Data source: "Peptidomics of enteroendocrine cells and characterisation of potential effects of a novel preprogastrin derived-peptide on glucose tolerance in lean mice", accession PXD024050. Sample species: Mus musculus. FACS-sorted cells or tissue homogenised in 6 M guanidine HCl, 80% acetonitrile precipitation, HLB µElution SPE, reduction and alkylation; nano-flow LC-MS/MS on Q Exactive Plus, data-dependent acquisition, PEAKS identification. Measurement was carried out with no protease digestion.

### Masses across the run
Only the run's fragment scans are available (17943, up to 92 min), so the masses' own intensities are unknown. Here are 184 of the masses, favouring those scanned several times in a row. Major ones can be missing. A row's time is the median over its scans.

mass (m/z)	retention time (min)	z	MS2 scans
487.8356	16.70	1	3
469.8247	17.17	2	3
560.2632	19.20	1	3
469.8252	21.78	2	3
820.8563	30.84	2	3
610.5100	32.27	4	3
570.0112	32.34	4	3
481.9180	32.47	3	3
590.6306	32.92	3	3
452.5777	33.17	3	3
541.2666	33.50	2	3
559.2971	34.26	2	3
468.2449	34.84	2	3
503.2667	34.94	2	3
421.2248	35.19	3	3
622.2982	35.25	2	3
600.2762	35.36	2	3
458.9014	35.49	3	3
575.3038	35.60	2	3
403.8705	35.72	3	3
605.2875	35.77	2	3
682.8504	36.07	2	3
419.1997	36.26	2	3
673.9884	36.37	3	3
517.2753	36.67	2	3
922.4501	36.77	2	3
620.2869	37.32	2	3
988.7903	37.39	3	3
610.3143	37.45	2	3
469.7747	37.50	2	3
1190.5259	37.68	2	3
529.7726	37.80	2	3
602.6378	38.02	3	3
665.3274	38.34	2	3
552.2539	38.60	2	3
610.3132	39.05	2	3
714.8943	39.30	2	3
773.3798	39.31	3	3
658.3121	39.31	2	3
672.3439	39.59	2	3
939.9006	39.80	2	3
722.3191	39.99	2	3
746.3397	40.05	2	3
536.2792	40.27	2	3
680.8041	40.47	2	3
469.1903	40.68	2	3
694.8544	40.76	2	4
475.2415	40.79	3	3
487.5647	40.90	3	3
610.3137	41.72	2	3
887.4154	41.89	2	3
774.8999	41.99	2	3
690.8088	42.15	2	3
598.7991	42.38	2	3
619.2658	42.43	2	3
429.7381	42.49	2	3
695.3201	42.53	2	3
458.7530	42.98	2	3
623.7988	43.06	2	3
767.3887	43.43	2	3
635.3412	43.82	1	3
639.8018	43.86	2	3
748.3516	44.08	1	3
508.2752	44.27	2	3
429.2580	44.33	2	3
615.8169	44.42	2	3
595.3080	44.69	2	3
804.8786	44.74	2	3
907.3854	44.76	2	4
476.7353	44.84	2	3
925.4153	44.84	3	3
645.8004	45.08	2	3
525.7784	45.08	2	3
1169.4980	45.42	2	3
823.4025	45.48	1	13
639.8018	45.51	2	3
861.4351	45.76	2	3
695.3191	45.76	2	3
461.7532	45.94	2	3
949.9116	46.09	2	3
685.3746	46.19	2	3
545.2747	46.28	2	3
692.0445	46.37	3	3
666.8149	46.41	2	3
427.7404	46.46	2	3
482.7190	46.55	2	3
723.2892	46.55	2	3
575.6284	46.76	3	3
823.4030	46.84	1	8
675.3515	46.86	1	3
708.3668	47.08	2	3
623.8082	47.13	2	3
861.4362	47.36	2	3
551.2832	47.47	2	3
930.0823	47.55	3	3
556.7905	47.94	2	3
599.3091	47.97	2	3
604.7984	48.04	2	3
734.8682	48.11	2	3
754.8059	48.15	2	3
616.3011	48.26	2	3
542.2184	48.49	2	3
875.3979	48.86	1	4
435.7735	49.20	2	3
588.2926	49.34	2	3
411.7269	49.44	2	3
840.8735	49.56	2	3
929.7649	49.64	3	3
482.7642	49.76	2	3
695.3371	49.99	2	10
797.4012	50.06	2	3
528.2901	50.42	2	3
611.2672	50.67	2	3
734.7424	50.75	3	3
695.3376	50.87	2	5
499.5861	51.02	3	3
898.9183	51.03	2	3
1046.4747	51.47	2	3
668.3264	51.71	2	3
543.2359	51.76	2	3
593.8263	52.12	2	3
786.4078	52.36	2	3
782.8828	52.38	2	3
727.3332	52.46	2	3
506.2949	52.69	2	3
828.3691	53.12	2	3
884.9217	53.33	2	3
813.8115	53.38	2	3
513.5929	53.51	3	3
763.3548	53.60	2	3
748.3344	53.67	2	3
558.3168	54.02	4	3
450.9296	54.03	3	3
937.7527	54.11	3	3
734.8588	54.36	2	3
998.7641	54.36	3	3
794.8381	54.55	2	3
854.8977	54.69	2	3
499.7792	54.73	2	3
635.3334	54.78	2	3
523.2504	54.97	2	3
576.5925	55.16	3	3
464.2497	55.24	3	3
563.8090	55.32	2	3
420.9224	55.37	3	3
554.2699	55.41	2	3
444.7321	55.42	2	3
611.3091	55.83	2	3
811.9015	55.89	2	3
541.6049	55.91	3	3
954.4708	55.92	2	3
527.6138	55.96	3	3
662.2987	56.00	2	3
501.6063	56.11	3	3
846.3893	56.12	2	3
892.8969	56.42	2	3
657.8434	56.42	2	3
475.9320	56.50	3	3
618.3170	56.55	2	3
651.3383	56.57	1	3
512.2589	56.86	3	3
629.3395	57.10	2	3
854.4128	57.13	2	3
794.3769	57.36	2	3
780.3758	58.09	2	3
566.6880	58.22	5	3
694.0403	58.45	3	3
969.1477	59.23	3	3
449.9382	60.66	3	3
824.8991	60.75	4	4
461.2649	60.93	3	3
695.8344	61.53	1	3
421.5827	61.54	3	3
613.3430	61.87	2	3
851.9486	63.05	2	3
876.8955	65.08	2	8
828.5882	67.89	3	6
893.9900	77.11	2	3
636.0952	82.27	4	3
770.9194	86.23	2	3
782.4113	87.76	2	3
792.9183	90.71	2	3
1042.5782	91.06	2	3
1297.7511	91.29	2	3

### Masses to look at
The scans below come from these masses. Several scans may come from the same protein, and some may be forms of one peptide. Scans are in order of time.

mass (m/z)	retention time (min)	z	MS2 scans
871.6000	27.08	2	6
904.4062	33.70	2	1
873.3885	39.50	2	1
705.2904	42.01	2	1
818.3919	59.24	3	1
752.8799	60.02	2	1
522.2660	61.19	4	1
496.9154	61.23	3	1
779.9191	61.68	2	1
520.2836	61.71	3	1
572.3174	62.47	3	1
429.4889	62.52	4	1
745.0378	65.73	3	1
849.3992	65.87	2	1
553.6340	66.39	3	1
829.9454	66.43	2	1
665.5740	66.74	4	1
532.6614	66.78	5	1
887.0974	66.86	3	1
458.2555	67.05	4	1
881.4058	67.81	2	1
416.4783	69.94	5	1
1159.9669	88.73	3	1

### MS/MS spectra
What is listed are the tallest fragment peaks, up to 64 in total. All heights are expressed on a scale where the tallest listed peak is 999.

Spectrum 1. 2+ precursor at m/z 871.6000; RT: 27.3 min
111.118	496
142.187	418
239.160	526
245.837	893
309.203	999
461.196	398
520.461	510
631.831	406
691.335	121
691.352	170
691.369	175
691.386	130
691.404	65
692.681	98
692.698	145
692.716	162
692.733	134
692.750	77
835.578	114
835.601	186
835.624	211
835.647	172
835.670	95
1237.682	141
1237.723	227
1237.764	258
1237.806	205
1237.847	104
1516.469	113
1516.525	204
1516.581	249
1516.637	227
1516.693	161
Best hit: LLLLRLLGPRLLRPV - 0.60
Source protein: Zinc transporter ZIP5 (Slc39a5, Q9D856), if the peptide is right
Marked peaks:
111.118	496	?
142.187	418	?
239.160	526	?
245.837	893	?
309.203	999	?
461.196	398	?
520.461	510	?
631.831	406	?
691.335	121	?
691.352	170	?
691.369	175	?
691.386	130	?
691.404	65	?
692.681	98	?
692.698	145	?
692.716	162	?
692.733	134	?
692.750	77	?
835.578	114	?
835.601	186	?
835.624	211	b7
835.647	172	?
835.670	95	?
1237.682	141	?
1237.723	227	?
1237.764	258	?
1237.806	205	?
1237.847	104	?
1516.469	113	?
1516.525	204	?
1516.581	249	?
1516.637	227	?
1516.693	161	?

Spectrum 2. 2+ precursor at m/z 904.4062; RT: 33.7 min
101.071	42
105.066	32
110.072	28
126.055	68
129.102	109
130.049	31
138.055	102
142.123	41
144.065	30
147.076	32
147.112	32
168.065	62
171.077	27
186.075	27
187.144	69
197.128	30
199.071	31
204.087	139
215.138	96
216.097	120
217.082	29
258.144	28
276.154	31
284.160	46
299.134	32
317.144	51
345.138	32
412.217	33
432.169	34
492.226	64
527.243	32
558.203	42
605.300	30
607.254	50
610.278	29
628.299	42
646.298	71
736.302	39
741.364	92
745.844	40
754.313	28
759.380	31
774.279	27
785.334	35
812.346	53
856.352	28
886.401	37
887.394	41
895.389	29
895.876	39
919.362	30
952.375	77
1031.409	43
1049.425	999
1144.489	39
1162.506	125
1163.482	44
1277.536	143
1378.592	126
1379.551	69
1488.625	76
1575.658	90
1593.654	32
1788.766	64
Best hit: LTSQTDLPSEEDSEEK - 0.99
Source protein: Sorting nexin-7 (Snx7, Q9CY18)
Marked peaks:
101.071	42	imm. Q
105.066	32	?
110.072	28	?
126.055	68	?
129.102	109	y1-H2O
130.049	31	?
138.055	102	?
142.123	41	?
144.065	30	?
147.076	32	?
147.112	32	y1
168.065	62	?
171.077	27	?
186.075	27	?
187.144	69	a2
197.128	30	b2-H2O
199.071	31	internal TD-H2O
204.087	139	?
215.138	96	b2
216.097	120	internal SQ
217.082	29	internal TD
258.144	28	y2-H2O
276.154	31	y2
284.160	46	b3-H2O
299.134	32	internal TSQ-H2O
317.144	51	internal TSQ
345.138	32	internal QTD
412.217	33	b4-H2O
432.169	34	internal SQTD
492.226	64	y4
527.243	32	?
558.203	42	internal PSEED
605.300	30	?
607.254	50	y5
610.278	29	?
628.299	42	b6-H2O
646.298	71	b6
736.302	39	y6
741.364	92	b7-H2O
745.844	40	?
754.313	28	?
759.380	31	b7
774.279	27	?
785.334	35	?
812.346	53	?
856.352	28	?
886.401	37	?
887.394	41	?
895.389	29	precursor-H2O 2+
895.876	39	?
919.362	30	?
952.375	77	y8
1031.409	43	y9-H2O
1049.425	999	y9
1144.489	39	y10-H2O
1162.506	125	y10
1163.482	44	?
1277.536	143	y11
1378.592	126	y12
1379.551	69	?
1488.625	76	y13-H2O
1575.658	90	y14-H2O
1593.654	32	y14
1788.766	64	?

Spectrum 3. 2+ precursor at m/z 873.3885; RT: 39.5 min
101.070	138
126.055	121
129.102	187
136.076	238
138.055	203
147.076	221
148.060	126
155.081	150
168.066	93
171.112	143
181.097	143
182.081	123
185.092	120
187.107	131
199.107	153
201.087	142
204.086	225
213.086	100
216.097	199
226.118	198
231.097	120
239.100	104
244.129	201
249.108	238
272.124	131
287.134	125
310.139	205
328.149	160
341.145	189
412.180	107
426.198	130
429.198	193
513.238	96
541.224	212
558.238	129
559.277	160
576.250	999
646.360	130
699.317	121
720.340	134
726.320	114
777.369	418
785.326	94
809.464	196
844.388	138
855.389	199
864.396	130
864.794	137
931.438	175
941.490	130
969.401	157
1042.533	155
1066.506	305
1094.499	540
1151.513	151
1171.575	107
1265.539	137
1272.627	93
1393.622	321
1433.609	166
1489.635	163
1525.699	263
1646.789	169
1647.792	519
Best hit: AEAATPQDAESVPTETE - 0.90
Source protein: RNA helicase aquarius (Aqr, Q8CFQ3)
Marked peaks:
101.070	138	imm. Q
126.055	121	?
129.102	187	?
136.076	238	?
138.055	203	?
147.076	221	?
148.060	126	y1
155.081	150	?
168.066	93	?
171.112	143	?
181.097	143	?
182.081	123	?
185.092	120	?
187.107	131	?
199.107	153	?
201.087	142	b2
204.086	225	?
213.086	100	?
216.097	199	?
226.118	198	?
231.097	120	y2-H2O
239.100	104	?
244.129	201	a3
249.108	238	y2
272.124	131	b3
287.134	125	?
310.139	205	internal PTE-H2O
328.149	160	internal PTE
341.145	189	internal PQD
412.180	107	internal PQDA
426.198	130	b5-H2O
429.198	193	internal PTET
513.238	96	?
541.224	212	internal PQDAE
558.238	129	y5-H2O
559.277	160	?
576.250	999	y5
646.360	130	?
699.317	121	?
720.340	134	?
726.320	114	?
777.369	418	?
785.326	94	?
809.464	196	?
844.388	138	?
855.389	199	b9
864.396	130	?
864.794	137	?
931.438	175	?
941.490	130	?
969.401	157	?
1042.533	155	?
1066.506	305	?
1094.499	540	?
1151.513	151	?
1171.575	107	?
1265.539	137	?
1272.627	93	?
1393.622	321	?
1433.609	166	?
1489.635	163	?
1525.699	263	?
1646.789	169	?
1647.792	519	?

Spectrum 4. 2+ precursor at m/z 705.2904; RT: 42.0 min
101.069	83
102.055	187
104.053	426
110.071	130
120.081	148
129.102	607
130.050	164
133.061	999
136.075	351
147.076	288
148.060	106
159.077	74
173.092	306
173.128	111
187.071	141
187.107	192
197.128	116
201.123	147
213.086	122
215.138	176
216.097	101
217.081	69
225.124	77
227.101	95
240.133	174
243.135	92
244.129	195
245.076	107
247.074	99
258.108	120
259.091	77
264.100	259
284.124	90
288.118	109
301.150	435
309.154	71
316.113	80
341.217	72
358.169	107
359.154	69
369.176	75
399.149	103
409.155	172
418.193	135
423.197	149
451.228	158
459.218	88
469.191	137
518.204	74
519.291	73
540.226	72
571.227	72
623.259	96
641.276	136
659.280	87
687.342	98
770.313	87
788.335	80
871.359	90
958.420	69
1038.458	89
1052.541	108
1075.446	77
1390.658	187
Best hit: ELEDATETADAMN - 0.99
Source protein: Myosin-9 (Myh9, Q8VDD5)
Marked peaks:
101.069	83	?
102.055	187	a1
104.053	426	imm. M
110.071	130	?
120.081	148	?
129.102	607	?
130.050	164	?
133.061	999	y1
136.075	351	?
147.076	288	?
148.060	106	?
159.077	74	?
173.092	306	?
173.128	111	?
187.071	141	?
187.107	192	?
197.128	116	?
201.123	147	?
213.086	122	?
215.138	176	a2
216.097	101	?
217.081	69	?
225.124	77	b2-H2O
227.101	95	?
240.133	174	?
243.135	92	b2
244.129	195	?
245.076	107	?
247.074	99	y2-NH3
258.108	120	internal ADA
259.091	77	?
264.100	259	y2
284.124	90	?
288.118	109	internal DAT
301.150	435	?
309.154	71	?
316.113	80	internal EDA
341.217	72	?
358.169	107	?
359.154	69	internal TADA
369.176	75	?
399.149	103	?
409.155	172	?
418.193	135	?
423.197	149	?
451.228	158	?
459.218	88	?
469.191	137	b4-H2O
518.204	74	?
519.291	73	?
540.226	72	b5-H2O
571.227	72	?
623.259	96	?
641.276	136	b6-H2O
659.280	87	b6
687.342	98	?
770.313	87	b7-H2O
788.335	80	b7
871.359	90	b8-H2O
958.420	69	?
1038.458	89	?
1052.541	108	?
1075.446	77	b10
1390.658	187	?

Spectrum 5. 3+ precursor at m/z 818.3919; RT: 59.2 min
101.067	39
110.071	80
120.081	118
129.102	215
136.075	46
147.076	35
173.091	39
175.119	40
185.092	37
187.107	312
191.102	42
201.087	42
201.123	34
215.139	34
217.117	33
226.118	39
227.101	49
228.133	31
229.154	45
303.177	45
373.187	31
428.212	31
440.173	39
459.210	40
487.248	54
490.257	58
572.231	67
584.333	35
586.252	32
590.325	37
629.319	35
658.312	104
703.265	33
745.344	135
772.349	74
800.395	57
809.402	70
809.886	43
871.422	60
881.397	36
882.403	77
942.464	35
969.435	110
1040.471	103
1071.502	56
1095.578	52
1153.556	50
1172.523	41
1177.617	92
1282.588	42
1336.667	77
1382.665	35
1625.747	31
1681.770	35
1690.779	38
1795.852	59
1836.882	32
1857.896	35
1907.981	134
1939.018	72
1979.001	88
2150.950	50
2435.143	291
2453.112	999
Best hit: ANREDSVVAETQLASHSPEEQR - 0.99
Source protein: LIM domain only 7 (Lmo7, A0AAQ4VMW3)
Marked peaks:
101.067	39	?
110.071	80	imm. H
120.081	118	?
129.102	215	?
136.075	46	?
147.076	35	?
173.091	39	?
175.119	40	y1
185.092	37	?
187.107	312	?
191.102	42	?
201.087	42	?
201.123	34	?
215.139	34	?
217.117	33	?
226.118	39	?
227.101	49	?
228.133	31	?
229.154	45	?
303.177	45	y2
373.187	31	?
428.212	31	?
440.173	39	?
459.210	40	?
487.248	54	?
490.257	58	?
572.231	67	?
584.333	35	?
586.252	32	b5
590.325	37	?
629.319	35	?
658.312	104	y5
703.265	33	?
745.344	135	y6
772.349	74	b7
800.395	57	?
809.402	70	?
809.886	43	?
871.422	60	b8
881.397	36	?
882.403	77	y7
942.464	35	b9
969.435	110	y8
1040.471	103	y9
1071.502	56	b10
1095.578	52	?
1153.556	50	y10
1172.523	41	?
1177.617	92	?
1282.588	42	b12-H2O
1336.667	77	?
1382.665	35	y12
1625.747	31	?
1681.770	35	?
1690.779	38	?
1795.852	59	b17
1836.882	32	?
1857.896	35	?
1907.981	134	?
1939.018	72	?
1979.001	88	?
2150.950	50	?
2435.143	291	?
2453.112	999	?

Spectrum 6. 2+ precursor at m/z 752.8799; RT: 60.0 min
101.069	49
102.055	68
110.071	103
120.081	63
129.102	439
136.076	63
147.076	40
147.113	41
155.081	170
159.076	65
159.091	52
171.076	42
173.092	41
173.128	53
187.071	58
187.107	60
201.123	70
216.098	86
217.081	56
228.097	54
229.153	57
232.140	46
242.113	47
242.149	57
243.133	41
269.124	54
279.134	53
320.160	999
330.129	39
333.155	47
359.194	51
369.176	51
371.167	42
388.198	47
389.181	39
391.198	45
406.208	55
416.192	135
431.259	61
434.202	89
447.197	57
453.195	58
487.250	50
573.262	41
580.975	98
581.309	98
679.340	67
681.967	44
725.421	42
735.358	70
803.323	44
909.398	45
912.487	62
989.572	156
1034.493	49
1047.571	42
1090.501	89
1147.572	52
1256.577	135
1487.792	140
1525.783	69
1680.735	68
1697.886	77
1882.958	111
Best hit: ISKPEYDEAGPSIV - 0.60
Source protein: Actin, gamma-enteric smooth muscle (Actg2, P63268), if the peptide is right
Marked peaks:
101.069	49	?
102.055	68	imm. E
110.071	103	?
120.081	63	?
129.102	439	?
136.076	63	imm. Y
147.076	40	?
147.113	41	?
155.081	170	?
159.076	65	?
159.091	52	?
171.076	42	?
173.092	41	?
173.128	53	a2
187.071	58	?
187.107	60	?
201.123	70	b2
216.098	86	?
217.081	56	?
228.097	54	?
229.153	57	?
232.140	46	?
242.113	47	?
242.149	57	?
243.133	41	?
269.124	54	?
279.134	53	?
320.160	999	?
330.129	39	?
333.155	47	?
359.194	51	?
369.176	51	?
371.167	42	?
388.198	47	?
389.181	39	?
391.198	45	?
406.208	55	?
416.192	135	?
431.259	61	?
434.202	89	?
447.197	57	?
453.195	58	?
487.250	50	?
573.262	41	?
580.975	98	?
581.309	98	?
679.340	67	?
681.967	44	?
725.421	42	?
735.358	70	?
803.323	44	?
909.398	45	?
912.487	62	?
989.572	156	?
1034.493	49	?
1047.571	42	?
1090.501	89	b10
1147.572	52	?
1256.577	135	b12-H2O
1487.792	140	?
1525.783	69	?
1680.735	68	?
1697.886	77	?
1882.958	111	?

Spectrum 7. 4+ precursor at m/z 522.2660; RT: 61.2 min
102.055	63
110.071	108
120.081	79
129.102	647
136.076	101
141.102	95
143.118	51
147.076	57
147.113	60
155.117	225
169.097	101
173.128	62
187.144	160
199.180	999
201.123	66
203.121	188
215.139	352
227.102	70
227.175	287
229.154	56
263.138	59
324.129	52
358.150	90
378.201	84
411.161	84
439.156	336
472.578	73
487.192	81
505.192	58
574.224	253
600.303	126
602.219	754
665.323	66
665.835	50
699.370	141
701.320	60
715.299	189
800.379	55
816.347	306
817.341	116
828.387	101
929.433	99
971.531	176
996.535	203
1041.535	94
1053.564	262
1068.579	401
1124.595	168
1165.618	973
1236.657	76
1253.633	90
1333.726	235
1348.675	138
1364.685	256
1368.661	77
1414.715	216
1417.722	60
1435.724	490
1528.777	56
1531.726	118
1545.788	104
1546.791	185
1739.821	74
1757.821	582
Best hit: ISKPEYDEAGPSIVHRKC[+57.0215] - 0.99
Source protein: Actin, gamma-enteric smooth muscle (Actg2, P63268)
Marked peaks:
102.055	63	imm. E
110.071	108	imm. H
120.081	79	?
129.102	647	?
136.076	101	imm. Y
141.102	95	?
143.118	51	?
147.076	57	?
147.113	60	?
155.117	225	?
169.097	101	?
173.128	62	a2
187.144	160	?
199.180	999	?
201.123	66	b2
203.121	188	?
215.139	352	?
227.102	70	?
227.175	287	?
229.154	56	?
263.138	59	?
324.129	52	?
358.150	90	?
378.201	84	?
411.161	84	?
439.156	336	?
472.578	73	?
487.192	81	?
505.192	58	?
574.224	253	?
600.303	126	y4
602.219	754	?
665.323	66	?
665.835	50	?
699.370	141	y5
701.320	60	?
715.299	189	?
800.379	55	?
816.347	306	?
817.341	116	?
828.387	101	?
929.433	99	?
971.531	176	?
996.535	203	y8
1041.535	94	?
1053.564	262	y9
1068.579	401	?
1124.595	168	y10
1165.618	973	?
1236.657	76	?
1253.633	90	y11
1333.726	235	?
1348.675	138	?
1364.685	256	?
1368.661	77	y12
1414.715	216	?
1417.722	60	?
1435.724	490	?
1528.777	56	?
1531.726	118	y13
1545.788	104	?
1546.791	185	?
1739.821	74	y15-H2O
1757.821	582	y15

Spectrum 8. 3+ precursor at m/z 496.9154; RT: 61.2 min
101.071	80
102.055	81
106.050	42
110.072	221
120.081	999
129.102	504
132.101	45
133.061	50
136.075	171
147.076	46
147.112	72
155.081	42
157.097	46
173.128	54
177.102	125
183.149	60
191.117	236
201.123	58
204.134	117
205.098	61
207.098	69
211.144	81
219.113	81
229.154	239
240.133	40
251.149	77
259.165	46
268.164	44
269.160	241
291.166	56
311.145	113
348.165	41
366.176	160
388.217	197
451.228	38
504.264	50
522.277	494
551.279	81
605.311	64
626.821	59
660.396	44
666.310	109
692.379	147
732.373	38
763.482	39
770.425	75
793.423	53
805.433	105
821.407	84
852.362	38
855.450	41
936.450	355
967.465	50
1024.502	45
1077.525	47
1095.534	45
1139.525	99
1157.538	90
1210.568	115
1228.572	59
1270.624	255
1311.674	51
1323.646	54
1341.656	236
Best hit: FAGDKDHLTKEDL - 0.99
Source protein: Protein S100-A10 (S100a10, P08207)
Marked peaks:
101.071	80	?
102.055	81	imm. E
106.050	42	?
110.072	221	imm. H
120.081	999	imm. F
129.102	504	?
132.101	45	y1
133.061	50	?
136.075	171	?
147.076	46	?
147.112	72	?
155.081	42	?
157.097	46	?
173.128	54	?
177.102	125	?
183.149	60	?
191.117	236	a2
201.123	58	?
204.134	117	?
205.098	61	?
207.098	69	?
211.144	81	?
219.113	81	b2
229.154	239	?
240.133	40	?
251.149	77	?
259.165	46	?
268.164	44	?
269.160	241	?
291.166	56	?
311.145	113	?
348.165	41	?
366.176	160	internal DHL
388.217	197	?
451.228	38	?
504.264	50	y4
522.277	494	?
551.279	81	?
605.311	64	y5
626.821	59	?
660.396	44	?
666.310	109	?
692.379	147	?
732.373	38	?
763.482	39	?
770.425	75	?
793.423	53	?
805.433	105	?
821.407	84	?
852.362	38	?
855.450	41	y7
936.450	355	?
967.465	50	b9-H2O
1024.502	45	?
1077.525	47	?
1095.534	45	?
1139.525	99	?
1157.538	90	?
1210.568	115	?
1228.572	59	?
1270.624	255	y11
1311.674	51	?
1323.646	54	y12-H2O
1341.656	236	y12

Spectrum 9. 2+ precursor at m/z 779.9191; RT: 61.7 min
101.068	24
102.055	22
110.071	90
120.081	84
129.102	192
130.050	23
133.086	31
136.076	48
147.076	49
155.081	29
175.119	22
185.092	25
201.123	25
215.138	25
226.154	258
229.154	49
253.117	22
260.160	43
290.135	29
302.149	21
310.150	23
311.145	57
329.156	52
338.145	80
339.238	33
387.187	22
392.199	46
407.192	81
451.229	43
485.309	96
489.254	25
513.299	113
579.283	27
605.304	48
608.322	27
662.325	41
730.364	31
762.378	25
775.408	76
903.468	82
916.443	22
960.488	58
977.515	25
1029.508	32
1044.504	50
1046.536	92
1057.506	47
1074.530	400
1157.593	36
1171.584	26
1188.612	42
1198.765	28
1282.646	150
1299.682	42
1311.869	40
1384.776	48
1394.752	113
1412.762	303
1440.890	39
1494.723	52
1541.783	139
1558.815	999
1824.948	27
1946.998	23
Best hit: RGDYIGLQGNPKLQ - 0.99
Source protein: Unconventional myosin-Ia (Myo1a, O88329)
Marked peaks:
101.068	24	?
102.055	22	?
110.071	90	?
120.081	84	?
129.102	192	?
130.050	23	y1-NH3
133.086	31	?
136.076	48	imm. Y
147.076	49	y1
155.081	29	?
175.119	22	?
185.092	25	?
201.123	25	?
215.138	25	?
226.154	258	?
229.154	49	?
253.117	22	?
260.160	43	y2
290.135	29	?
302.149	21	?
310.150	23	?
311.145	57	b3-H2O
329.156	52	b3
338.145	80	?
339.238	33	internal PKL
387.187	22	?
392.199	46	?
407.192	81	?
451.229	43	?
485.309	96	y4
489.254	25	?
513.299	113	?
579.283	27	?
605.304	48	b5
608.322	27	?
662.325	41	b6
730.364	31	?
762.378	25	?
775.408	76	b7
903.468	82	b8
916.443	22	?
960.488	58	b9
977.515	25	?
1029.508	32	?
1044.504	50	?
1046.536	92	a10
1057.506	47	b10-NH3
1074.530	400	b10
1157.593	36	?
1171.584	26	b11
1188.612	42	?
1198.765	28	?
1282.646	150	b12-NH3
1299.682	42	b12
1311.869	40	?
1384.776	48	a13
1394.752	113	b13-H2O
1412.762	303	b13
1440.890	39	?
1494.723	52	?
1541.783	139	?
1558.815	999	?
1824.948	27	?
1946.998	23	?

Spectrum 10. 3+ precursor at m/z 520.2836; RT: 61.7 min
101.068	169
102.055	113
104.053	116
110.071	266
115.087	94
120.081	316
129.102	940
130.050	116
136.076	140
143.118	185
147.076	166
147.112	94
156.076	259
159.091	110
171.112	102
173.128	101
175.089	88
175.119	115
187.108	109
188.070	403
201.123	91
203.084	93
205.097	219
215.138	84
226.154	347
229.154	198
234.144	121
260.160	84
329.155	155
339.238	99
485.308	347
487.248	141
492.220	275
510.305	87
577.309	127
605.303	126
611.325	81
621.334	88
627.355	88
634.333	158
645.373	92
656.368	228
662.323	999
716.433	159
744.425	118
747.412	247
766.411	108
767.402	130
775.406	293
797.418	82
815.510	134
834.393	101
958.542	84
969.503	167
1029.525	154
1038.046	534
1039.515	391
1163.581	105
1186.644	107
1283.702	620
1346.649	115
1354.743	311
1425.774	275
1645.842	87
Same neutral mass as scan 9, at another charge and at about the same time. Recurring here: that scan's b3, b5, b6, b7, y1, y2 and y4.
Best hit: RGDYIGLQGNPKLQ - 0.99
Source protein: Unconventional myosin-Ia (Myo1a, O88329)
Marked peaks:
101.068	169	?
102.055	113	?
104.053	116	?
110.071	266	?
115.087	94	?
120.081	316	?
129.102	940	?
130.050	116	y1-NH3
136.076	140	imm. Y
143.118	185	?
147.076	166	y1
147.112	94	?
156.076	259	b3-H2O 2+
159.091	110	?
171.112	102	?
173.128	101	?
175.089	88	?
175.119	115	?
187.108	109	?
188.070	403	?
201.123	91	?
203.084	93	?
205.097	219	?
215.138	84	?
226.154	347	?
229.154	198	?
234.144	121	?
260.160	84	y2
329.155	155	b3
339.238	99	internal PKL
485.308	347	y4
487.248	141	?
492.220	275	b4
510.305	87	?
577.309	127	a5
605.303	126	b5
611.325	81	?
621.334	88	?
627.355	88	?
634.333	158	?
645.373	92	?
656.368	228	y6
662.323	999	b6
716.433	159	?
744.425	118	?
747.412	247	a7
766.411	108	?
767.402	130	y7-NH3
775.406	293	b7
797.418	82	?
815.510	134	?
834.393	101	?
958.542	84	?
969.503	167	?
1029.525	154	?
1038.046	534	?
1039.515	391	?
1163.581	105	?
1186.644	107	?
1283.702	620	?
1346.649	115	?
1354.743	311	?
1425.774	275	?
1645.842	87	?

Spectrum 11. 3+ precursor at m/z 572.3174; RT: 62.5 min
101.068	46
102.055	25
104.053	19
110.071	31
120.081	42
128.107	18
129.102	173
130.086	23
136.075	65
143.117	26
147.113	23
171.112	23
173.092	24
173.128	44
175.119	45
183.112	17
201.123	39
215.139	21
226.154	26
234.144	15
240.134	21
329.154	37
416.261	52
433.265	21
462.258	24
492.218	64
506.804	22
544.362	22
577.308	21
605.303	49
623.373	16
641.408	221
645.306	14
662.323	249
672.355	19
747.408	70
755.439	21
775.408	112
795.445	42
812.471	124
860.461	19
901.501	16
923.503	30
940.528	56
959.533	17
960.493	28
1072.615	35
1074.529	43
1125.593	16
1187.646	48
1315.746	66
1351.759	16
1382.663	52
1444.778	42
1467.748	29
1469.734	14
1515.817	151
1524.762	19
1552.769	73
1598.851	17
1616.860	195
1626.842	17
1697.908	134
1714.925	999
Against scan 10, this peptide measures about 156.10 Da heavier. Recurring here: scan 10's b3, b4, b5, b6 and b7. Moved by the same mass: that scan's y2 to 416.261 (y3 here), y4 to 641.408 (y5 here), y6 to 812.471 (y7 here).
Best hit: RGDYIGLQGNPKLQR - 0.99
Source protein: Unconventional myosin-Ia (Myo1a, O88329)
Marked peaks:
101.068	46	?
102.055	25	?
104.053	19	?
110.071	31	?
120.081	42	?
128.107	18	?
129.102	173	?
130.086	23	?
136.075	65	imm. Y
143.117	26	?
147.113	23	?
171.112	23	?
173.092	24	?
173.128	44	?
175.119	45	y1
183.112	17	?
201.123	39	?
215.139	21	?
226.154	26	?
234.144	15	?
240.134	21	?
329.154	37	b3
416.261	52	y3
433.265	21	?
462.258	24	y8-NH3 2+
492.218	64	b4
506.804	22	?
544.362	22	?
577.308	21	a5
605.303	49	b5
623.373	16	?
641.408	221	y5
645.306	14	?
662.323	249	b6
672.355	19	?
747.408	70	a7
755.439	21	?
775.408	112	b7
795.445	42	y7-NH3
812.471	124	y7
860.461	19	?
901.501	16	?
923.503	30	y8-NH3
940.528	56	y8
959.533	17	?
960.493	28	b9
1072.615	35	?
1074.529	43	b10
1125.593	16	?
1187.646	48	?
1315.746	66	?
1351.759	16	?
1382.663	52	?
1444.778	42	?
1467.748	29	?
1469.734	14	?
1515.817	151	?
1524.762	19	?
1552.769	73	?
1598.851	17	?
1616.860	195	?
1626.842	17	?
1697.908	134	?
1714.925	999	precursor

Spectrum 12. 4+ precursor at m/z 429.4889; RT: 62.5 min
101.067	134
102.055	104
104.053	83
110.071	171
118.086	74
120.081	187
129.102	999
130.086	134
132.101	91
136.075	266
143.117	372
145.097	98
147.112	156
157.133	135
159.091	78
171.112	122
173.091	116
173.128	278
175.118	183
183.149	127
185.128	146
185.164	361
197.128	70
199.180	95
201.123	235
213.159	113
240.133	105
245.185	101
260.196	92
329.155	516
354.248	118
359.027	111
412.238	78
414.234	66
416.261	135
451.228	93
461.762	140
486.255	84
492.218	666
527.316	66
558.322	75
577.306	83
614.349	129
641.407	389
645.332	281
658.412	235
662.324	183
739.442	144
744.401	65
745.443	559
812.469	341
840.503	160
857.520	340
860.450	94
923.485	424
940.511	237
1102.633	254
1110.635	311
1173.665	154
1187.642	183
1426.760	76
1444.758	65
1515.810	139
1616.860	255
The same neutral mass as scan 11, at another charge and at about the same time. Recurring here: scan 11's b3, b4, b6, y1, y3, y5 and y7.
Best hit: RGDYIGLQGNPKLQR - 0.99
Source protein: Unconventional myosin-Ia (Myo1a, O88329)
Marked peaks:
101.067	134	?
102.055	104	?
104.053	83	?
110.071	171	?
118.086	74	?
120.081	187	?
129.102	999	?
130.086	134	?
132.101	91	?
136.075	266	imm. Y
143.117	372	?
145.097	98	?
147.112	156	?
157.133	135	?
159.091	78	?
171.112	122	?
173.091	116	?
173.128	278	?
175.118	183	y1
183.149	127	?
185.128	146	?
185.164	361	?
197.128	70	?
199.180	95	?
201.123	235	?
213.159	113	?
240.133	105	?
245.185	101	?
260.196	92	?
329.155	516	b3
354.248	118	?
359.027	111	?
412.238	78	?
414.234	66	?
416.261	135	y3
451.228	93	?
461.762	140	?
486.255	84	?
492.218	666	b4
527.316	66	?
558.322	75	?
577.306	83	?
614.349	129	?
641.407	389	y5
645.332	281	?
658.412	235	?
662.324	183	b6
739.442	144	?
744.401	65	?
745.443	559	?
812.469	341	y7
840.503	160	?
857.520	340	?
860.450	94	?
923.485	424	?
940.511	237	?
1102.633	254	?
1110.635	311	y10
1173.665	154	?
1187.642	183	?
1426.760	76	?
1444.758	65	?
1515.810	139	?
1616.860	255	?

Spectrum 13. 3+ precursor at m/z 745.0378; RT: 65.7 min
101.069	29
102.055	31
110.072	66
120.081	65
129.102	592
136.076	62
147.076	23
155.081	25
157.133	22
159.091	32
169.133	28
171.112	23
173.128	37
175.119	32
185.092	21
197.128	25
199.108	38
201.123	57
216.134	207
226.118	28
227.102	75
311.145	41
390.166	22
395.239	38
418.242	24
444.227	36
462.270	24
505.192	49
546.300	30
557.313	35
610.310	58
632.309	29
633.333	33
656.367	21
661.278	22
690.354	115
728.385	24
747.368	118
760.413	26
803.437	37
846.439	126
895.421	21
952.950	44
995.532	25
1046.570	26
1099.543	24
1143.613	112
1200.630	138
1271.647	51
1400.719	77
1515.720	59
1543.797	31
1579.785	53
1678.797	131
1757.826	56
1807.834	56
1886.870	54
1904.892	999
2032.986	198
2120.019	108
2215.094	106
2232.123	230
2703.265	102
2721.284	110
Compared with scan 7, the neutral mass is about 147.06 Da heavier. Recurring here: scan 7's b2. Shifted by that mass: scan 7's y4 to 747.368 (y5 here), y5 to 846.439 (y6 here), y8 to 1143.613 (y9 here), y9 to 1200.630 (y10 here), y11 to 1400.719 (y12 here).
Best hit: ISKPEYDEAGPSIVHRKC[+57.0215]F - 0.99
Source protein: Actin, gamma-enteric smooth muscle (Actg2, P63268)
Marked peaks:
101.069	29	?
102.055	31	imm. E
110.072	66	imm. H
120.081	65	imm. F
129.102	592	?
136.076	62	imm. Y
147.076	23	?
155.081	25	internal GP
157.133	22	?
159.091	32	?
169.133	28	?
171.112	23	?
173.128	37	a2
175.119	32	?
185.092	21	internal PS
197.128	25	?
199.108	38	internal PE-CO
201.123	57	b2
216.134	207	internal SK
226.118	28	internal AGP
227.102	75	internal PE
311.145	41	?
390.166	22	internal PEY
395.239	38	?
418.242	24	?
444.227	36	?
462.270	24	?
505.192	49	internal PEYD
546.300	30	?
557.313	35	?
610.310	58	y4
632.309	29	?
633.333	33	?
656.367	21	?
661.278	22	?
690.354	115	?
728.385	24	?
747.368	118	y5
760.413	26	?
803.437	37	?
846.439	126	y6
895.421	21	y15-H2O 2+
952.950	44	y16 2+
995.532	25	?
1046.570	26	?
1099.543	24	?
1143.613	112	y9
1200.630	138	y10
1271.647	51	?
1400.719	77	y12
1515.720	59	y13
1543.797	31	?
1579.785	53	?
1678.797	131	y14
1757.826	56	?
1807.834	56	y15
1886.870	54	y16-H2O
1904.892	999	y16
2032.986	198	y17
2120.019	108	y18
2215.094	106	?
2232.123	230	?
2703.265	102	?
2721.284	110	?

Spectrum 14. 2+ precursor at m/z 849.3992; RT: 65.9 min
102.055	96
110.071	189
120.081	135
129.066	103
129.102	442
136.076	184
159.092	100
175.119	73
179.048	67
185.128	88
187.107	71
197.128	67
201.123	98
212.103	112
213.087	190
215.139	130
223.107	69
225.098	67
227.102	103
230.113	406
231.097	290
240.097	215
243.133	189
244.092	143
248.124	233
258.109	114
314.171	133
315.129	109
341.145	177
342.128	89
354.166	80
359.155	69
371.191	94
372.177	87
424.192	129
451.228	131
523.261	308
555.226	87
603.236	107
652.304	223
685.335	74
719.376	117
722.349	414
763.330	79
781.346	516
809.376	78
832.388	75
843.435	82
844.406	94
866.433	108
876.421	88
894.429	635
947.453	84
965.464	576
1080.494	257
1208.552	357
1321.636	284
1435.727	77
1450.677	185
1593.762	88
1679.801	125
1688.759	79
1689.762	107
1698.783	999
Best hit: HSQAVEELADQLEQT - 0.99
Source protein: Myosin-9 (Myh9, Q8VDD5)
Marked peaks:
102.055	96	y1-H2O
110.071	189	imm. H
120.081	135	?
129.066	103	?
129.102	442	?
136.076	184	?
159.092	100	?
175.119	73	?
179.048	67	?
185.128	88	internal LA
187.107	71	?
197.128	67	?
201.123	98	?
212.103	112	?
213.087	190	?
215.139	130	internal EL-CO
223.107	69	?
225.098	67	b2
227.102	103	?
230.113	406	y2-H2O
231.097	290	y2-NH3
240.097	215	internal EQ-H2O
243.133	189	internal EL
244.092	143	internal DQ
248.124	233	y2
258.109	114	internal EQ
314.171	133	internal ELA
315.129	109	internal ADQ
341.145	177	?
342.128	89	?
354.166	80	internal EEL-H2O
359.155	69	y3-H2O
371.191	94	internal QLE
372.177	87	internal EEL
424.192	129	b4
451.228	131	?
523.261	308	b5
555.226	87	?
603.236	107	?
652.304	223	b6
685.335	74	?
719.376	117	?
722.349	414	?
763.330	79	b7-H2O
781.346	516	b7
809.376	78	?
832.388	75	?
843.435	82	?
844.406	94	?
866.433	108	a8
876.421	88	b8-H2O
894.429	635	b8
947.453	84	b9-H2O
965.464	576	b9
1080.494	257	b10
1208.552	357	b11
1321.636	284	b12
1435.727	77	?
1450.677	185	b13
1593.762	88	?
1679.801	125	?
1688.759	79	?
1689.762	107	?
1698.783	999	?

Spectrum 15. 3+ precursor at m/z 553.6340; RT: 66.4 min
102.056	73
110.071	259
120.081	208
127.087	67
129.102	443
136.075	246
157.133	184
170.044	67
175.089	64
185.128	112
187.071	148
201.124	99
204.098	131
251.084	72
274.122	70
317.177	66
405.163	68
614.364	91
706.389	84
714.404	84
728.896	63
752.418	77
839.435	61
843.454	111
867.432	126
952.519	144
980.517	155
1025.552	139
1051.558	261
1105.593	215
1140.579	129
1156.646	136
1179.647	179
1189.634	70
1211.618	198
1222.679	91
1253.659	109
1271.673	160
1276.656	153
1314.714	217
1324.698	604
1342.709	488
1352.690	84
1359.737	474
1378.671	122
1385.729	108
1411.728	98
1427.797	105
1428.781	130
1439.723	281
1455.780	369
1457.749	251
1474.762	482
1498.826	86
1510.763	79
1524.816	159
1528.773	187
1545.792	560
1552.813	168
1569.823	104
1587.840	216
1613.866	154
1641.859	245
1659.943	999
Best hit: IADHIRHHAKYLNA - 0.99
Source protein: S-formylglutathione hydrolase (Esd, Q9R0P3)
Marked peaks:
102.056	73	?
110.071	259	imm. H
120.081	208	?
127.087	67	?
129.102	443	?
136.075	246	imm. Y
157.133	184	a2
170.044	67	?
175.089	64	?
185.128	112	b2
187.071	148	y2-NH3
201.124	99	?
204.098	131	y2
251.084	72	?
274.122	70	?
317.177	66	y3
405.163	68	?
614.364	91	?
706.389	84	b6
714.404	84	?
728.896	63	?
752.418	77	?
839.435	61	?
843.454	111	b7
867.432	126	?
952.519	144	a8
980.517	155	b8
1025.552	139	?
1051.558	261	b9
1105.593	215	?
1140.579	129	?
1156.646	136	?
1179.647	179	b10
1189.634	70	?
1211.618	198	?
1222.679	91	y10
1253.659	109	?
1271.673	160	?
1276.656	153	?
1314.714	217	a11
1324.698	604	b11-H2O
1342.709	488	b11
1352.690	84	?
1359.737	474	y11
1378.671	122	?
1385.729	108	?
1411.728	98	?
1427.797	105	a12
1428.781	130	?
1439.723	281	?
1455.780	369	b12
1457.749	251	y12-NH3
1474.762	482	y12
1498.826	86	?
1510.763	79	?
1524.816	159	?
1528.773	187	y13-NH3
1545.792	560	y13
1552.813	168	b13-NH3
1569.823	104	b13
1587.840	216	?
1613.866	154	?
1641.859	245	?
1659.943	999	?

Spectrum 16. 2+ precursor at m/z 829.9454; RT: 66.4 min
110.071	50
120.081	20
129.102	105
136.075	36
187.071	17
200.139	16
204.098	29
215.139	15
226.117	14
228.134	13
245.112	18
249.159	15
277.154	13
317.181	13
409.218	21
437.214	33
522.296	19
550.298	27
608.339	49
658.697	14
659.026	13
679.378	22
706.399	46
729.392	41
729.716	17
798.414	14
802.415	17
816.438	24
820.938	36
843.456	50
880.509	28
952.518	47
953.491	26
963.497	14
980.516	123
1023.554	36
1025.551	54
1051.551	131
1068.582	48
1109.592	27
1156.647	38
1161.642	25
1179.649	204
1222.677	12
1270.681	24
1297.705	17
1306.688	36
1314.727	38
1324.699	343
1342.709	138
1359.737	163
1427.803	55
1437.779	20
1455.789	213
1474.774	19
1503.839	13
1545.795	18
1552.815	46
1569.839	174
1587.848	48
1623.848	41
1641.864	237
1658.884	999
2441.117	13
Same neutral mass as scan 15, in a different charge state and at about the same time. Shared peaks include scan 15's b12, b13, y2, y3, y10, y11, y12 and y13.
Best hit: IADHIRHHAKYLNA - 0.99
Source protein: S-formylglutathione hydrolase (Esd, Q9R0P3)
Marked peaks:
110.071	50	imm. H
120.081	20	?
129.102	105	?
136.075	36	imm. Y
187.071	17	y2-NH3
200.139	16	internal AK
204.098	29	y2
215.139	15	?
226.117	14	?
228.134	13	internal LN
245.112	18	?
249.159	15	internal YL-CO
277.154	13	internal YL
317.181	13	y3
409.218	21	a4
437.214	33	b4
522.296	19	?
550.298	27	b5
608.339	49	y5
658.697	14	?
659.026	13	?
679.378	22	y6
706.399	46	b6
729.392	41	?
729.716	17	?
798.414	14	?
802.415	17	?
816.438	24	y7
820.938	36	precursor-H2O 2+
843.456	50	b7
880.509	28	?
952.518	47	a8
953.491	26	y8
963.497	14	b8-NH3
980.516	123	b8
1023.554	36	a9
1025.551	54	?
1051.551	131	b9
1068.582	48	?
1109.592	27	y9
1156.647	38	?
1161.642	25	b10-H2O
1179.649	204	b10
1222.677	12	y10
1270.681	24	?
1297.705	17	?
1306.688	36	?
1314.727	38	?
1324.699	343	b11-H2O
1342.709	138	b11
1359.737	163	y11
1427.803	55	a12
1437.779	20	b12-H2O
1455.789	213	b12
1474.774	19	y12
1503.839	13	?
1545.795	18	y13
1552.815	46	b13-NH3
1569.839	174	b13
1587.848	48	?
1623.848	41	?
1641.864	237	?
1658.884	999	precursor
2441.117	13	?

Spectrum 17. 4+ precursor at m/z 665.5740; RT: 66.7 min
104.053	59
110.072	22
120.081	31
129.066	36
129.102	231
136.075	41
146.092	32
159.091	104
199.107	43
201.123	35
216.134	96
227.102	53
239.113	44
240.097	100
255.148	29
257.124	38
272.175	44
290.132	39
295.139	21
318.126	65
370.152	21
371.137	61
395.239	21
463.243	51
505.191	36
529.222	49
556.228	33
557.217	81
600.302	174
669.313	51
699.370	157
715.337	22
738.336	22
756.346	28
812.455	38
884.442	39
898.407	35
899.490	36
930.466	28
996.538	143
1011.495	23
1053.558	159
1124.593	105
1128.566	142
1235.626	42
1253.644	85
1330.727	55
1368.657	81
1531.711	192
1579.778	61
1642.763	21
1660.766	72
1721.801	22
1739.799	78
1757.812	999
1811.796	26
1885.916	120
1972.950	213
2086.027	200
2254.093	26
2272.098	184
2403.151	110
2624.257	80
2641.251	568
Compared with scan 7, this peptide measures about 573.23 Da heavier. Recurring here: that scan's y5, y8, y9, y10, y11, y12, y13 and y15.
Best hit: QQMWISKPEYDEAGPSIVHRKC[+57.0215] - 0.99
Source protein: Actin, gamma-enteric smooth muscle (Actg2, P63268)
Marked peaks:
104.053	59	imm. M
110.072	22	imm. H
120.081	31	?
129.066	36	internal AG
129.102	231	?
136.075	41	imm. Y
146.092	32	?
159.091	104	imm. W
199.107	43	internal PE-CO
201.123	35	internal IS
216.134	96	internal SK
227.102	53	internal PE
239.113	44	b2-H2O
240.097	100	b2-NH3
255.148	29	?
257.124	38	b2
272.175	44	?
290.132	39	internal MW-CO
295.139	21	?
318.126	65	internal MW
370.152	21	b3-H2O
371.137	61	b3-NH3
395.239	21	?
463.243	51	y3
505.191	36	internal PEYD
529.222	49	?
556.228	33	b4-H2O
557.217	81	b4-NH3
600.302	174	y4
669.313	51	b5-H2O
699.370	157	y5
715.337	22	?
738.336	22	?
756.346	28	b6-H2O
812.455	38	y6
884.442	39	b7-H2O
898.407	35	?
899.490	36	y7
930.466	28	?
996.538	143	y8
1011.495	23	?
1053.558	159	y9
1124.593	105	y10
1128.566	142	?
1235.626	42	y11-H2O
1253.644	85	y11
1330.727	55	?
1368.657	81	y12
1531.711	192	y13
1579.778	61	?
1642.763	21	y14-H2O
1660.766	72	y14
1721.801	22	?
1739.799	78	y15-H2O
1757.812	999	y15
1811.796	26	?
1885.916	120	y16
1972.950	213	y17
2086.027	200	y18
2254.093	26	y19-H2O
2272.098	184	y19
2403.151	110	y20
2624.257	80	?
2641.251	568	?

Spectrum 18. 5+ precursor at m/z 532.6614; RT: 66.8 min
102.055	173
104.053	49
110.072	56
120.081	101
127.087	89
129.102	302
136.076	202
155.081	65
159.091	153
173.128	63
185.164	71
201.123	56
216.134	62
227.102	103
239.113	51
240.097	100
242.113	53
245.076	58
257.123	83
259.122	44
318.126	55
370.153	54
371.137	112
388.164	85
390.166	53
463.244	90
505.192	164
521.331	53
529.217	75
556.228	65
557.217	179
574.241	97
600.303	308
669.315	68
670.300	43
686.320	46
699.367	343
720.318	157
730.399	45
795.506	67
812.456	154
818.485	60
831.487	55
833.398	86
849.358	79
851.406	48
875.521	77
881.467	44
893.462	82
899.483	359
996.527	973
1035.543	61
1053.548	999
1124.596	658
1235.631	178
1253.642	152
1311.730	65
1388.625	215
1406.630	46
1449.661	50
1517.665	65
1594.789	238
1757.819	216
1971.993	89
The same neutral mass as scan 17, in a different charge state and at about the same time. Shared peaks include that scan's y5, y6, y7, y8, y9, y10, y11 and y15.
Best hit: QQMWISKPEYDEAGPSIVHRKC[+57.0215] - 0.99
Source protein: Actin, gamma-enteric smooth muscle (Actg2, P63268)
Marked peaks:
102.055	173	imm. E
104.053	49	imm. M
110.072	56	imm. H
120.081	101	?
127.087	89	internal GP-CO
129.102	302	?
136.076	202	imm. Y
155.081	65	internal GP
159.091	153	imm. W
173.128	63	internal IS-CO
185.164	71	?
201.123	56	internal IS
216.134	62	internal SK
227.102	103	internal PE
239.113	51	b2-H2O
240.097	100	b2-NH3
242.113	53	internal GPS
245.076	58	internal DE
257.123	83	b2
259.122	44	?
318.126	55	internal MW
370.153	54	b3-H2O
371.137	112	b3-NH3
388.164	85	b3
390.166	53	internal PEY
463.244	90	y3
505.192	164	internal PEYD
521.331	53	internal VHRK
529.217	75	?
556.228	65	b4-H2O
557.217	179	b4-NH3
574.241	97	b4
600.303	308	y4
669.315	68	b5-H2O
670.300	43	b5-NH3
686.320	46	?
699.367	343	y5
720.318	157	?
730.399	45	?
795.506	67	?
812.456	154	y6
818.485	60	?
831.487	55	?
833.398	86	?
849.358	79	?
851.406	48	?
875.521	77	?
881.467	44	y7-H2O
893.462	82	?
899.483	359	y7
996.527	973	y8
1035.543	61	y9-H2O
1053.548	999	y9
1124.596	658	y10
1235.631	178	y11-H2O
1253.642	152	y11
1311.730	65	?
1388.625	215	b11-H2O
1406.630	46	b11
1449.661	50	?
1517.665	65	b12-H2O
1594.789	238	?
1757.819	216	y15
1971.993	89	?

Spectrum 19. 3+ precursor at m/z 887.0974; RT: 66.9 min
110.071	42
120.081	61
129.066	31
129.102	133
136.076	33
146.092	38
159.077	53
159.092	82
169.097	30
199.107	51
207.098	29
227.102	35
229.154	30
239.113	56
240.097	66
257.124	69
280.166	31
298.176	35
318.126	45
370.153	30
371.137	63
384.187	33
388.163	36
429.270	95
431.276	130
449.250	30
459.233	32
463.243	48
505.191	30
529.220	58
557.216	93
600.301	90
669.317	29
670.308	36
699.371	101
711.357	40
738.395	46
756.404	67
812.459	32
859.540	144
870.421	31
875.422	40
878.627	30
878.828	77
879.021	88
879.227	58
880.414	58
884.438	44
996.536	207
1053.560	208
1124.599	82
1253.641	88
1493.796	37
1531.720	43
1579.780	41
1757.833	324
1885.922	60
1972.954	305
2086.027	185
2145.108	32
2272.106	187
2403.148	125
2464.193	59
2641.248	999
The same neutral mass as scan 18, at another charge and at about the same time. The peaks in common include that scan's y4, y5, y6, y8, y9, y10, y11 and y15.
Best hit: QQMWISKPEYDEAGPSIVHRKC[+57.0215] - 0.99
Source protein: Actin, gamma-enteric smooth muscle (Actg2, P63268)
Marked peaks:
110.071	42	imm. H
120.081	61	?
129.066	31	internal AG
129.102	133	?
136.076	33	imm. Y
146.092	38	?
159.077	53	?
159.092	82	imm. W
169.097	30	?
199.107	51	internal PE-CO
207.098	29	?
227.102	35	internal PE
229.154	30	?
239.113	56	b2-H2O
240.097	66	b2-NH3
257.124	69	b2
280.166	31	internal PSI-H2O
298.176	35	internal PSI
318.126	45	internal MW
370.153	30	b3-H2O
371.137	63	b3-NH3
384.187	33	?
388.163	36	b3
429.270	95	?
431.276	130	?
449.250	30	?
459.233	32	?
463.243	48	y3
505.191	30	internal PEYD
529.220	58	?
557.216	93	b4-NH3
600.301	90	y4
669.317	29	b5-H2O
670.308	36	b5-NH3
699.371	101	y5
711.357	40	?
738.395	46	?
756.404	67	?
812.459	32	y6
859.540	144	?
870.421	31	y15-H2O 2+
875.422	40	?
878.627	30	?
878.828	77	?
879.021	88	?
879.227	58	?
880.414	58	?
884.438	44	b7-H2O
996.536	207	y8
1053.560	208	y9
1124.599	82	y10
1253.641	88	y11
1493.796	37	?
1531.720	43	y13
1579.780	41	?
1757.833	324	y15
1885.922	60	y16
1972.954	305	y17
2086.027	185	y18
2145.108	32	?
2272.106	187	y19
2403.148	125	y20
2464.193	59	b21-NH3
2641.248	999	?

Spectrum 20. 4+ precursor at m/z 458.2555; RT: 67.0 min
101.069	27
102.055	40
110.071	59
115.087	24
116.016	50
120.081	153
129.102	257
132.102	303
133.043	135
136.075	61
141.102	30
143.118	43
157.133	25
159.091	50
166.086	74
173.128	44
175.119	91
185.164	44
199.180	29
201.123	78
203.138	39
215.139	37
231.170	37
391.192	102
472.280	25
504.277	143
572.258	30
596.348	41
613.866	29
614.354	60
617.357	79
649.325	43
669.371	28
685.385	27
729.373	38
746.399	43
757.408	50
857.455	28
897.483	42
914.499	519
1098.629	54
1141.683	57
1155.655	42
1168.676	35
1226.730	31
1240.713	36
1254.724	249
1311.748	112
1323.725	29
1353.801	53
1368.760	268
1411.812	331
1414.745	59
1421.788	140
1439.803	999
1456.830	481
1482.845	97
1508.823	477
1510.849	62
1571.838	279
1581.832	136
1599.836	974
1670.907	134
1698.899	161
Best hit: SRRAEEKIKGVGGAC[+57.0215]VL - 0.99
Source protein: Large ribosomal subunit protein uL15 (Rpl27a, P14115)
Marked peaks:
101.069	27	?
102.055	40	imm. E
110.071	59	?
115.087	24	?
116.016	50	?
120.081	153	?
129.102	257	?
132.102	303	y1
133.043	135	imm. C(cam)
136.075	61	?
141.102	30	?
143.118	43	?
157.133	25	?
159.091	50	?
166.086	74	?
173.128	44	?
175.119	91	?
185.164	44	?
199.180	29	?
201.123	78	?
203.138	39	?
215.139	37	?
231.170	37	y2
391.192	102	?
472.280	25	?
504.277	143	?
572.258	30	?
596.348	41	?
613.866	29	?
614.354	60	?
617.357	79	?
649.325	43	?
669.371	28	?
685.385	27	?
729.373	38	?
746.399	43	?
757.408	50	?
857.455	28	b7
897.483	42	?
914.499	519	?
1098.629	54	b9
1141.683	57	?
1155.655	42	b10
1168.676	35	?
1226.730	31	a11
1240.713	36	?
1254.724	249	b11
1311.748	112	b12
1323.725	29	?
1353.801	53	?
1368.760	268	b13
1411.812	331	a14
1414.745	59	?
1421.788	140	b14-H2O
1439.803	999	b14
1456.830	481	?
1482.845	97	?
1508.823	477	?
1510.849	62	?
1571.838	279	a15
1581.832	136	b15-H2O
1599.836	974	b15
1670.907	134	a16
1698.899	161	b16

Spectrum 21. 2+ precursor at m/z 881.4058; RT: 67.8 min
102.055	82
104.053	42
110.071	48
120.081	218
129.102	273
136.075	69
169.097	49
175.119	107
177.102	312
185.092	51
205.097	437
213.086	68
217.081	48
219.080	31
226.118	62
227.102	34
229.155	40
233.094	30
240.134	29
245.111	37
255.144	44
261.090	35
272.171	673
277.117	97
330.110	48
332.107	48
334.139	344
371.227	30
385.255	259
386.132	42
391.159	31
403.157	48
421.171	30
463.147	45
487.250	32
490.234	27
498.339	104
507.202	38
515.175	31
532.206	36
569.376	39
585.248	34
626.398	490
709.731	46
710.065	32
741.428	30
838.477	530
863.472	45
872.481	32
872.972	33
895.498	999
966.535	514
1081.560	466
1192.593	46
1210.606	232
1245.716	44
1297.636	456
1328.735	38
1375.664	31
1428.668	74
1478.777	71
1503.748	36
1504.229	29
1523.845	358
Best hit: GFEMSEDAGPDGALLPR - 0.99
Source protein: Major vault protein (Mvp, Q9EQK5)
Marked peaks:
102.055	82	imm. E
104.053	42	imm. M
110.071	48	?
120.081	218	imm. F
129.102	273	?
136.075	69	?
169.097	49	?
175.119	107	y1
177.102	312	a2
185.092	51	internal PD-CO
205.097	437	b2
213.086	68	internal PD
217.081	48	internal SE
219.080	31	internal MS
226.118	62	internal AGP
227.102	34	?
229.155	40	?
233.094	30	internal EM-CO
240.134	29	?
245.111	37	?
255.144	44	y2-NH3
261.090	35	internal EM
272.171	673	y2
277.117	97	internal FE
330.110	48	?
332.107	48	internal SED
334.139	344	b3
371.227	30	?
385.255	259	y3
386.132	42	?
391.159	31	?
403.157	48	?
421.171	30	?
463.147	45	internal MSED
487.250	32	?
490.234	27	?
498.339	104	y4
507.202	38	?
515.175	31	?
532.206	36	?
569.376	39	y5
585.248	34	?
626.398	490	y6
709.731	46	?
710.065	32	?
741.428	30	y7
838.477	530	y8
863.472	45	?
872.481	32	?
872.972	33	?
895.498	999	y9
966.535	514	y10
1081.560	466	y11
1192.593	46	y12-H2O
1210.606	232	y12
1245.716	44	?
1297.636	456	y13
1328.735	38	?
1375.664	31	?
1428.668	74	y14
1478.777	71	?
1503.748	36	?
1504.229	29	?
1523.845	358	?

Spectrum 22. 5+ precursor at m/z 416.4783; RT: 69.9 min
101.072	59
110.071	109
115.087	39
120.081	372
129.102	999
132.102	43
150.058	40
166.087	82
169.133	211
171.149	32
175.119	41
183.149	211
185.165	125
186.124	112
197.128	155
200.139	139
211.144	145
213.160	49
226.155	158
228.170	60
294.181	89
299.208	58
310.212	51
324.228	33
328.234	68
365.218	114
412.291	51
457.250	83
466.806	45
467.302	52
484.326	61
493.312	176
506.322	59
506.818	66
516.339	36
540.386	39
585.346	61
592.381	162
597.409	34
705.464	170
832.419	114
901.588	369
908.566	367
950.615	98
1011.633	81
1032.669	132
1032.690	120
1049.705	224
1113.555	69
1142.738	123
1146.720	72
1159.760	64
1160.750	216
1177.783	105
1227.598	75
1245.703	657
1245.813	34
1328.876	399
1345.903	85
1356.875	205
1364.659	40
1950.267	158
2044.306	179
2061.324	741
Best hit: KVLGKGKLPKQPVIVKAKF - 0.99
Source protein: Large ribosomal subunit protein uL15 (Rpl27a, P14115)
Marked peaks:
101.072	59	imm. Q
110.071	109	?
115.087	39	?
120.081	372	imm. F
129.102	999	?
132.102	43	?
150.058	40	?
166.087	82	y1
169.133	211	?
171.149	32	?
175.119	41	?
183.149	211	?
185.165	125	?
186.124	112	?
197.128	155	?
200.139	139	?
211.144	145	b2-NH3
213.160	49	?
226.155	158	?
228.170	60	b2
294.181	89	y2
299.208	58	internal LGK
310.212	51	internal PVI
324.228	33	b3-NH3
328.234	68	internal KAK
365.218	114	y3
412.291	51	internal IVKA
457.250	83	?
466.806	45	?
467.302	52	?
484.326	61	?
493.312	176	y4
506.322	59	?
506.818	66	y9-NH3 2+
516.339	36	?
540.386	39	?
585.346	61	?
592.381	162	y5
597.409	34	?
705.464	170	y6
832.419	114	?
901.588	369	y8
908.566	367	?
950.615	98	?
1011.633	81	?
1032.669	132	?
1032.690	120	b10-NH3
1049.705	224	?
1113.555	69	?
1142.738	123	?
1146.720	72	?
1159.760	64	b11-H2O
1160.750	216	b11-NH3
1177.783	105	b11
1227.598	75	?
1245.703	657	?
1245.813	34	?
1328.876	399	?
1345.903	85	?
1356.875	205	b13-NH3
1364.659	40	?
1950.267	158	y18
2044.306	179	?
2061.324	741	?

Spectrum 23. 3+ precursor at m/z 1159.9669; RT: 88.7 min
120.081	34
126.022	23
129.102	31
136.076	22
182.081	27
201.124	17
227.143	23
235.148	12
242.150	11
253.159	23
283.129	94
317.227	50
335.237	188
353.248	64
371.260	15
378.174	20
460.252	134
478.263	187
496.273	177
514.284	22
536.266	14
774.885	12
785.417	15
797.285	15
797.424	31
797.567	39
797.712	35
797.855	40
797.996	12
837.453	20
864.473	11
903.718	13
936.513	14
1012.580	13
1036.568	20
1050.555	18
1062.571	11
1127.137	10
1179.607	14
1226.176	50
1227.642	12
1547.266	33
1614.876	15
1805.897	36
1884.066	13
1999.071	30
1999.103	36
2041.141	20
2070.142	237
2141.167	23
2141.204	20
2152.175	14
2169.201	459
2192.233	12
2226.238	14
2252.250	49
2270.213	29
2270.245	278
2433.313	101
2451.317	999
Best hit: unidentified

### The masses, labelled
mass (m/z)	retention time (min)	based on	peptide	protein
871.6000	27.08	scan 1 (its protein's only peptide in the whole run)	LLLLRLLGPRLLRPV (uncertain)	Slc39a5, if the peptide is right (rests on one peptide)
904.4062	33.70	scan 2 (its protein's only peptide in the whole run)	LTSQTDLPSEEDSEEK	Snx7 (rests on one peptide)
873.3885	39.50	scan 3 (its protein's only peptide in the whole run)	AEAATPQDAESVPTETE	Aqr (rests on one peptide)
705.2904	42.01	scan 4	ELEDATETADAMN	Myh9
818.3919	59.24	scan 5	ANREDSVVAETQLASHSPEEQR	Lmo7
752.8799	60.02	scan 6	ISKPEYDEAGPSIV (uncertain)	Actg2, if the peptide is right
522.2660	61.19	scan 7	ISKPEYDEAGPSIVHRKC[+57.0215]	Actg2
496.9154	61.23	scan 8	FAGDKDHLTKEDL	S100a10
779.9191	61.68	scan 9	RGDYIGLQGNPKLQ	Myo1a
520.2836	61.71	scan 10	RGDYIGLQGNPKLQ	Myo1a
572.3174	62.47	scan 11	RGDYIGLQGNPKLQR	Myo1a
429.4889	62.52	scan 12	RGDYIGLQGNPKLQR	Myo1a
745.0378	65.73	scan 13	ISKPEYDEAGPSIVHRKC[+57.0215]F	Actg2
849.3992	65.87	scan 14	HSQAVEELADQLEQT	Myh9
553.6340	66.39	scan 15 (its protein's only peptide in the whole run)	IADHIRHHAKYLNA	Esd (rests on one peptide)
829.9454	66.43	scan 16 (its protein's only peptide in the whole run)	IADHIRHHAKYLNA	Esd (rests on one peptide)
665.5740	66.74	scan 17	QQMWISKPEYDEAGPSIVHRKC[+57.0215]	Actg2
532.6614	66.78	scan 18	QQMWISKPEYDEAGPSIVHRKC[+57.0215]	Actg2
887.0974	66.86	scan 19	QQMWISKPEYDEAGPSIVHRKC[+57.0215]	Actg2
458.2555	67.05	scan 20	SRRAEEKIKGVGGAC[+57.0215]VL	Rpl27a
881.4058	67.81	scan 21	GFEMSEDAGPDGALLPR	Mvp
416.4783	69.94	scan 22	KVLGKGKLPKQPVIVKAKF	Rpl27a
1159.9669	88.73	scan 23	no label	-

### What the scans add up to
- Scans 4 and 14: 2 peptides of Myosin-9 (Myh9, Q8VDD5). These scans cover residues 1194-1208 and 1899-1911 of its 1960 residues.
- Scans 7, 13, 17, 18 and 19: 3 peptides of Actin, gamma-enteric smooth muscle (Actg2, P63268). These scans cover residues 354-376 of its 376 residues. Scan 6 may belong here too.
- Scans 9, 10, 11 and 12: 2 peptides of Unconventional myosin-Ia (Myo1a, O88329). These scans cover residues 870-884 of its 1043 residues.
- Scans 20 and 22: 2 peptides of Large ribosomal subunit protein uL15 (Rpl27a, P14115). These scans cover residues 110-128 and 130-146 of its 148 residues.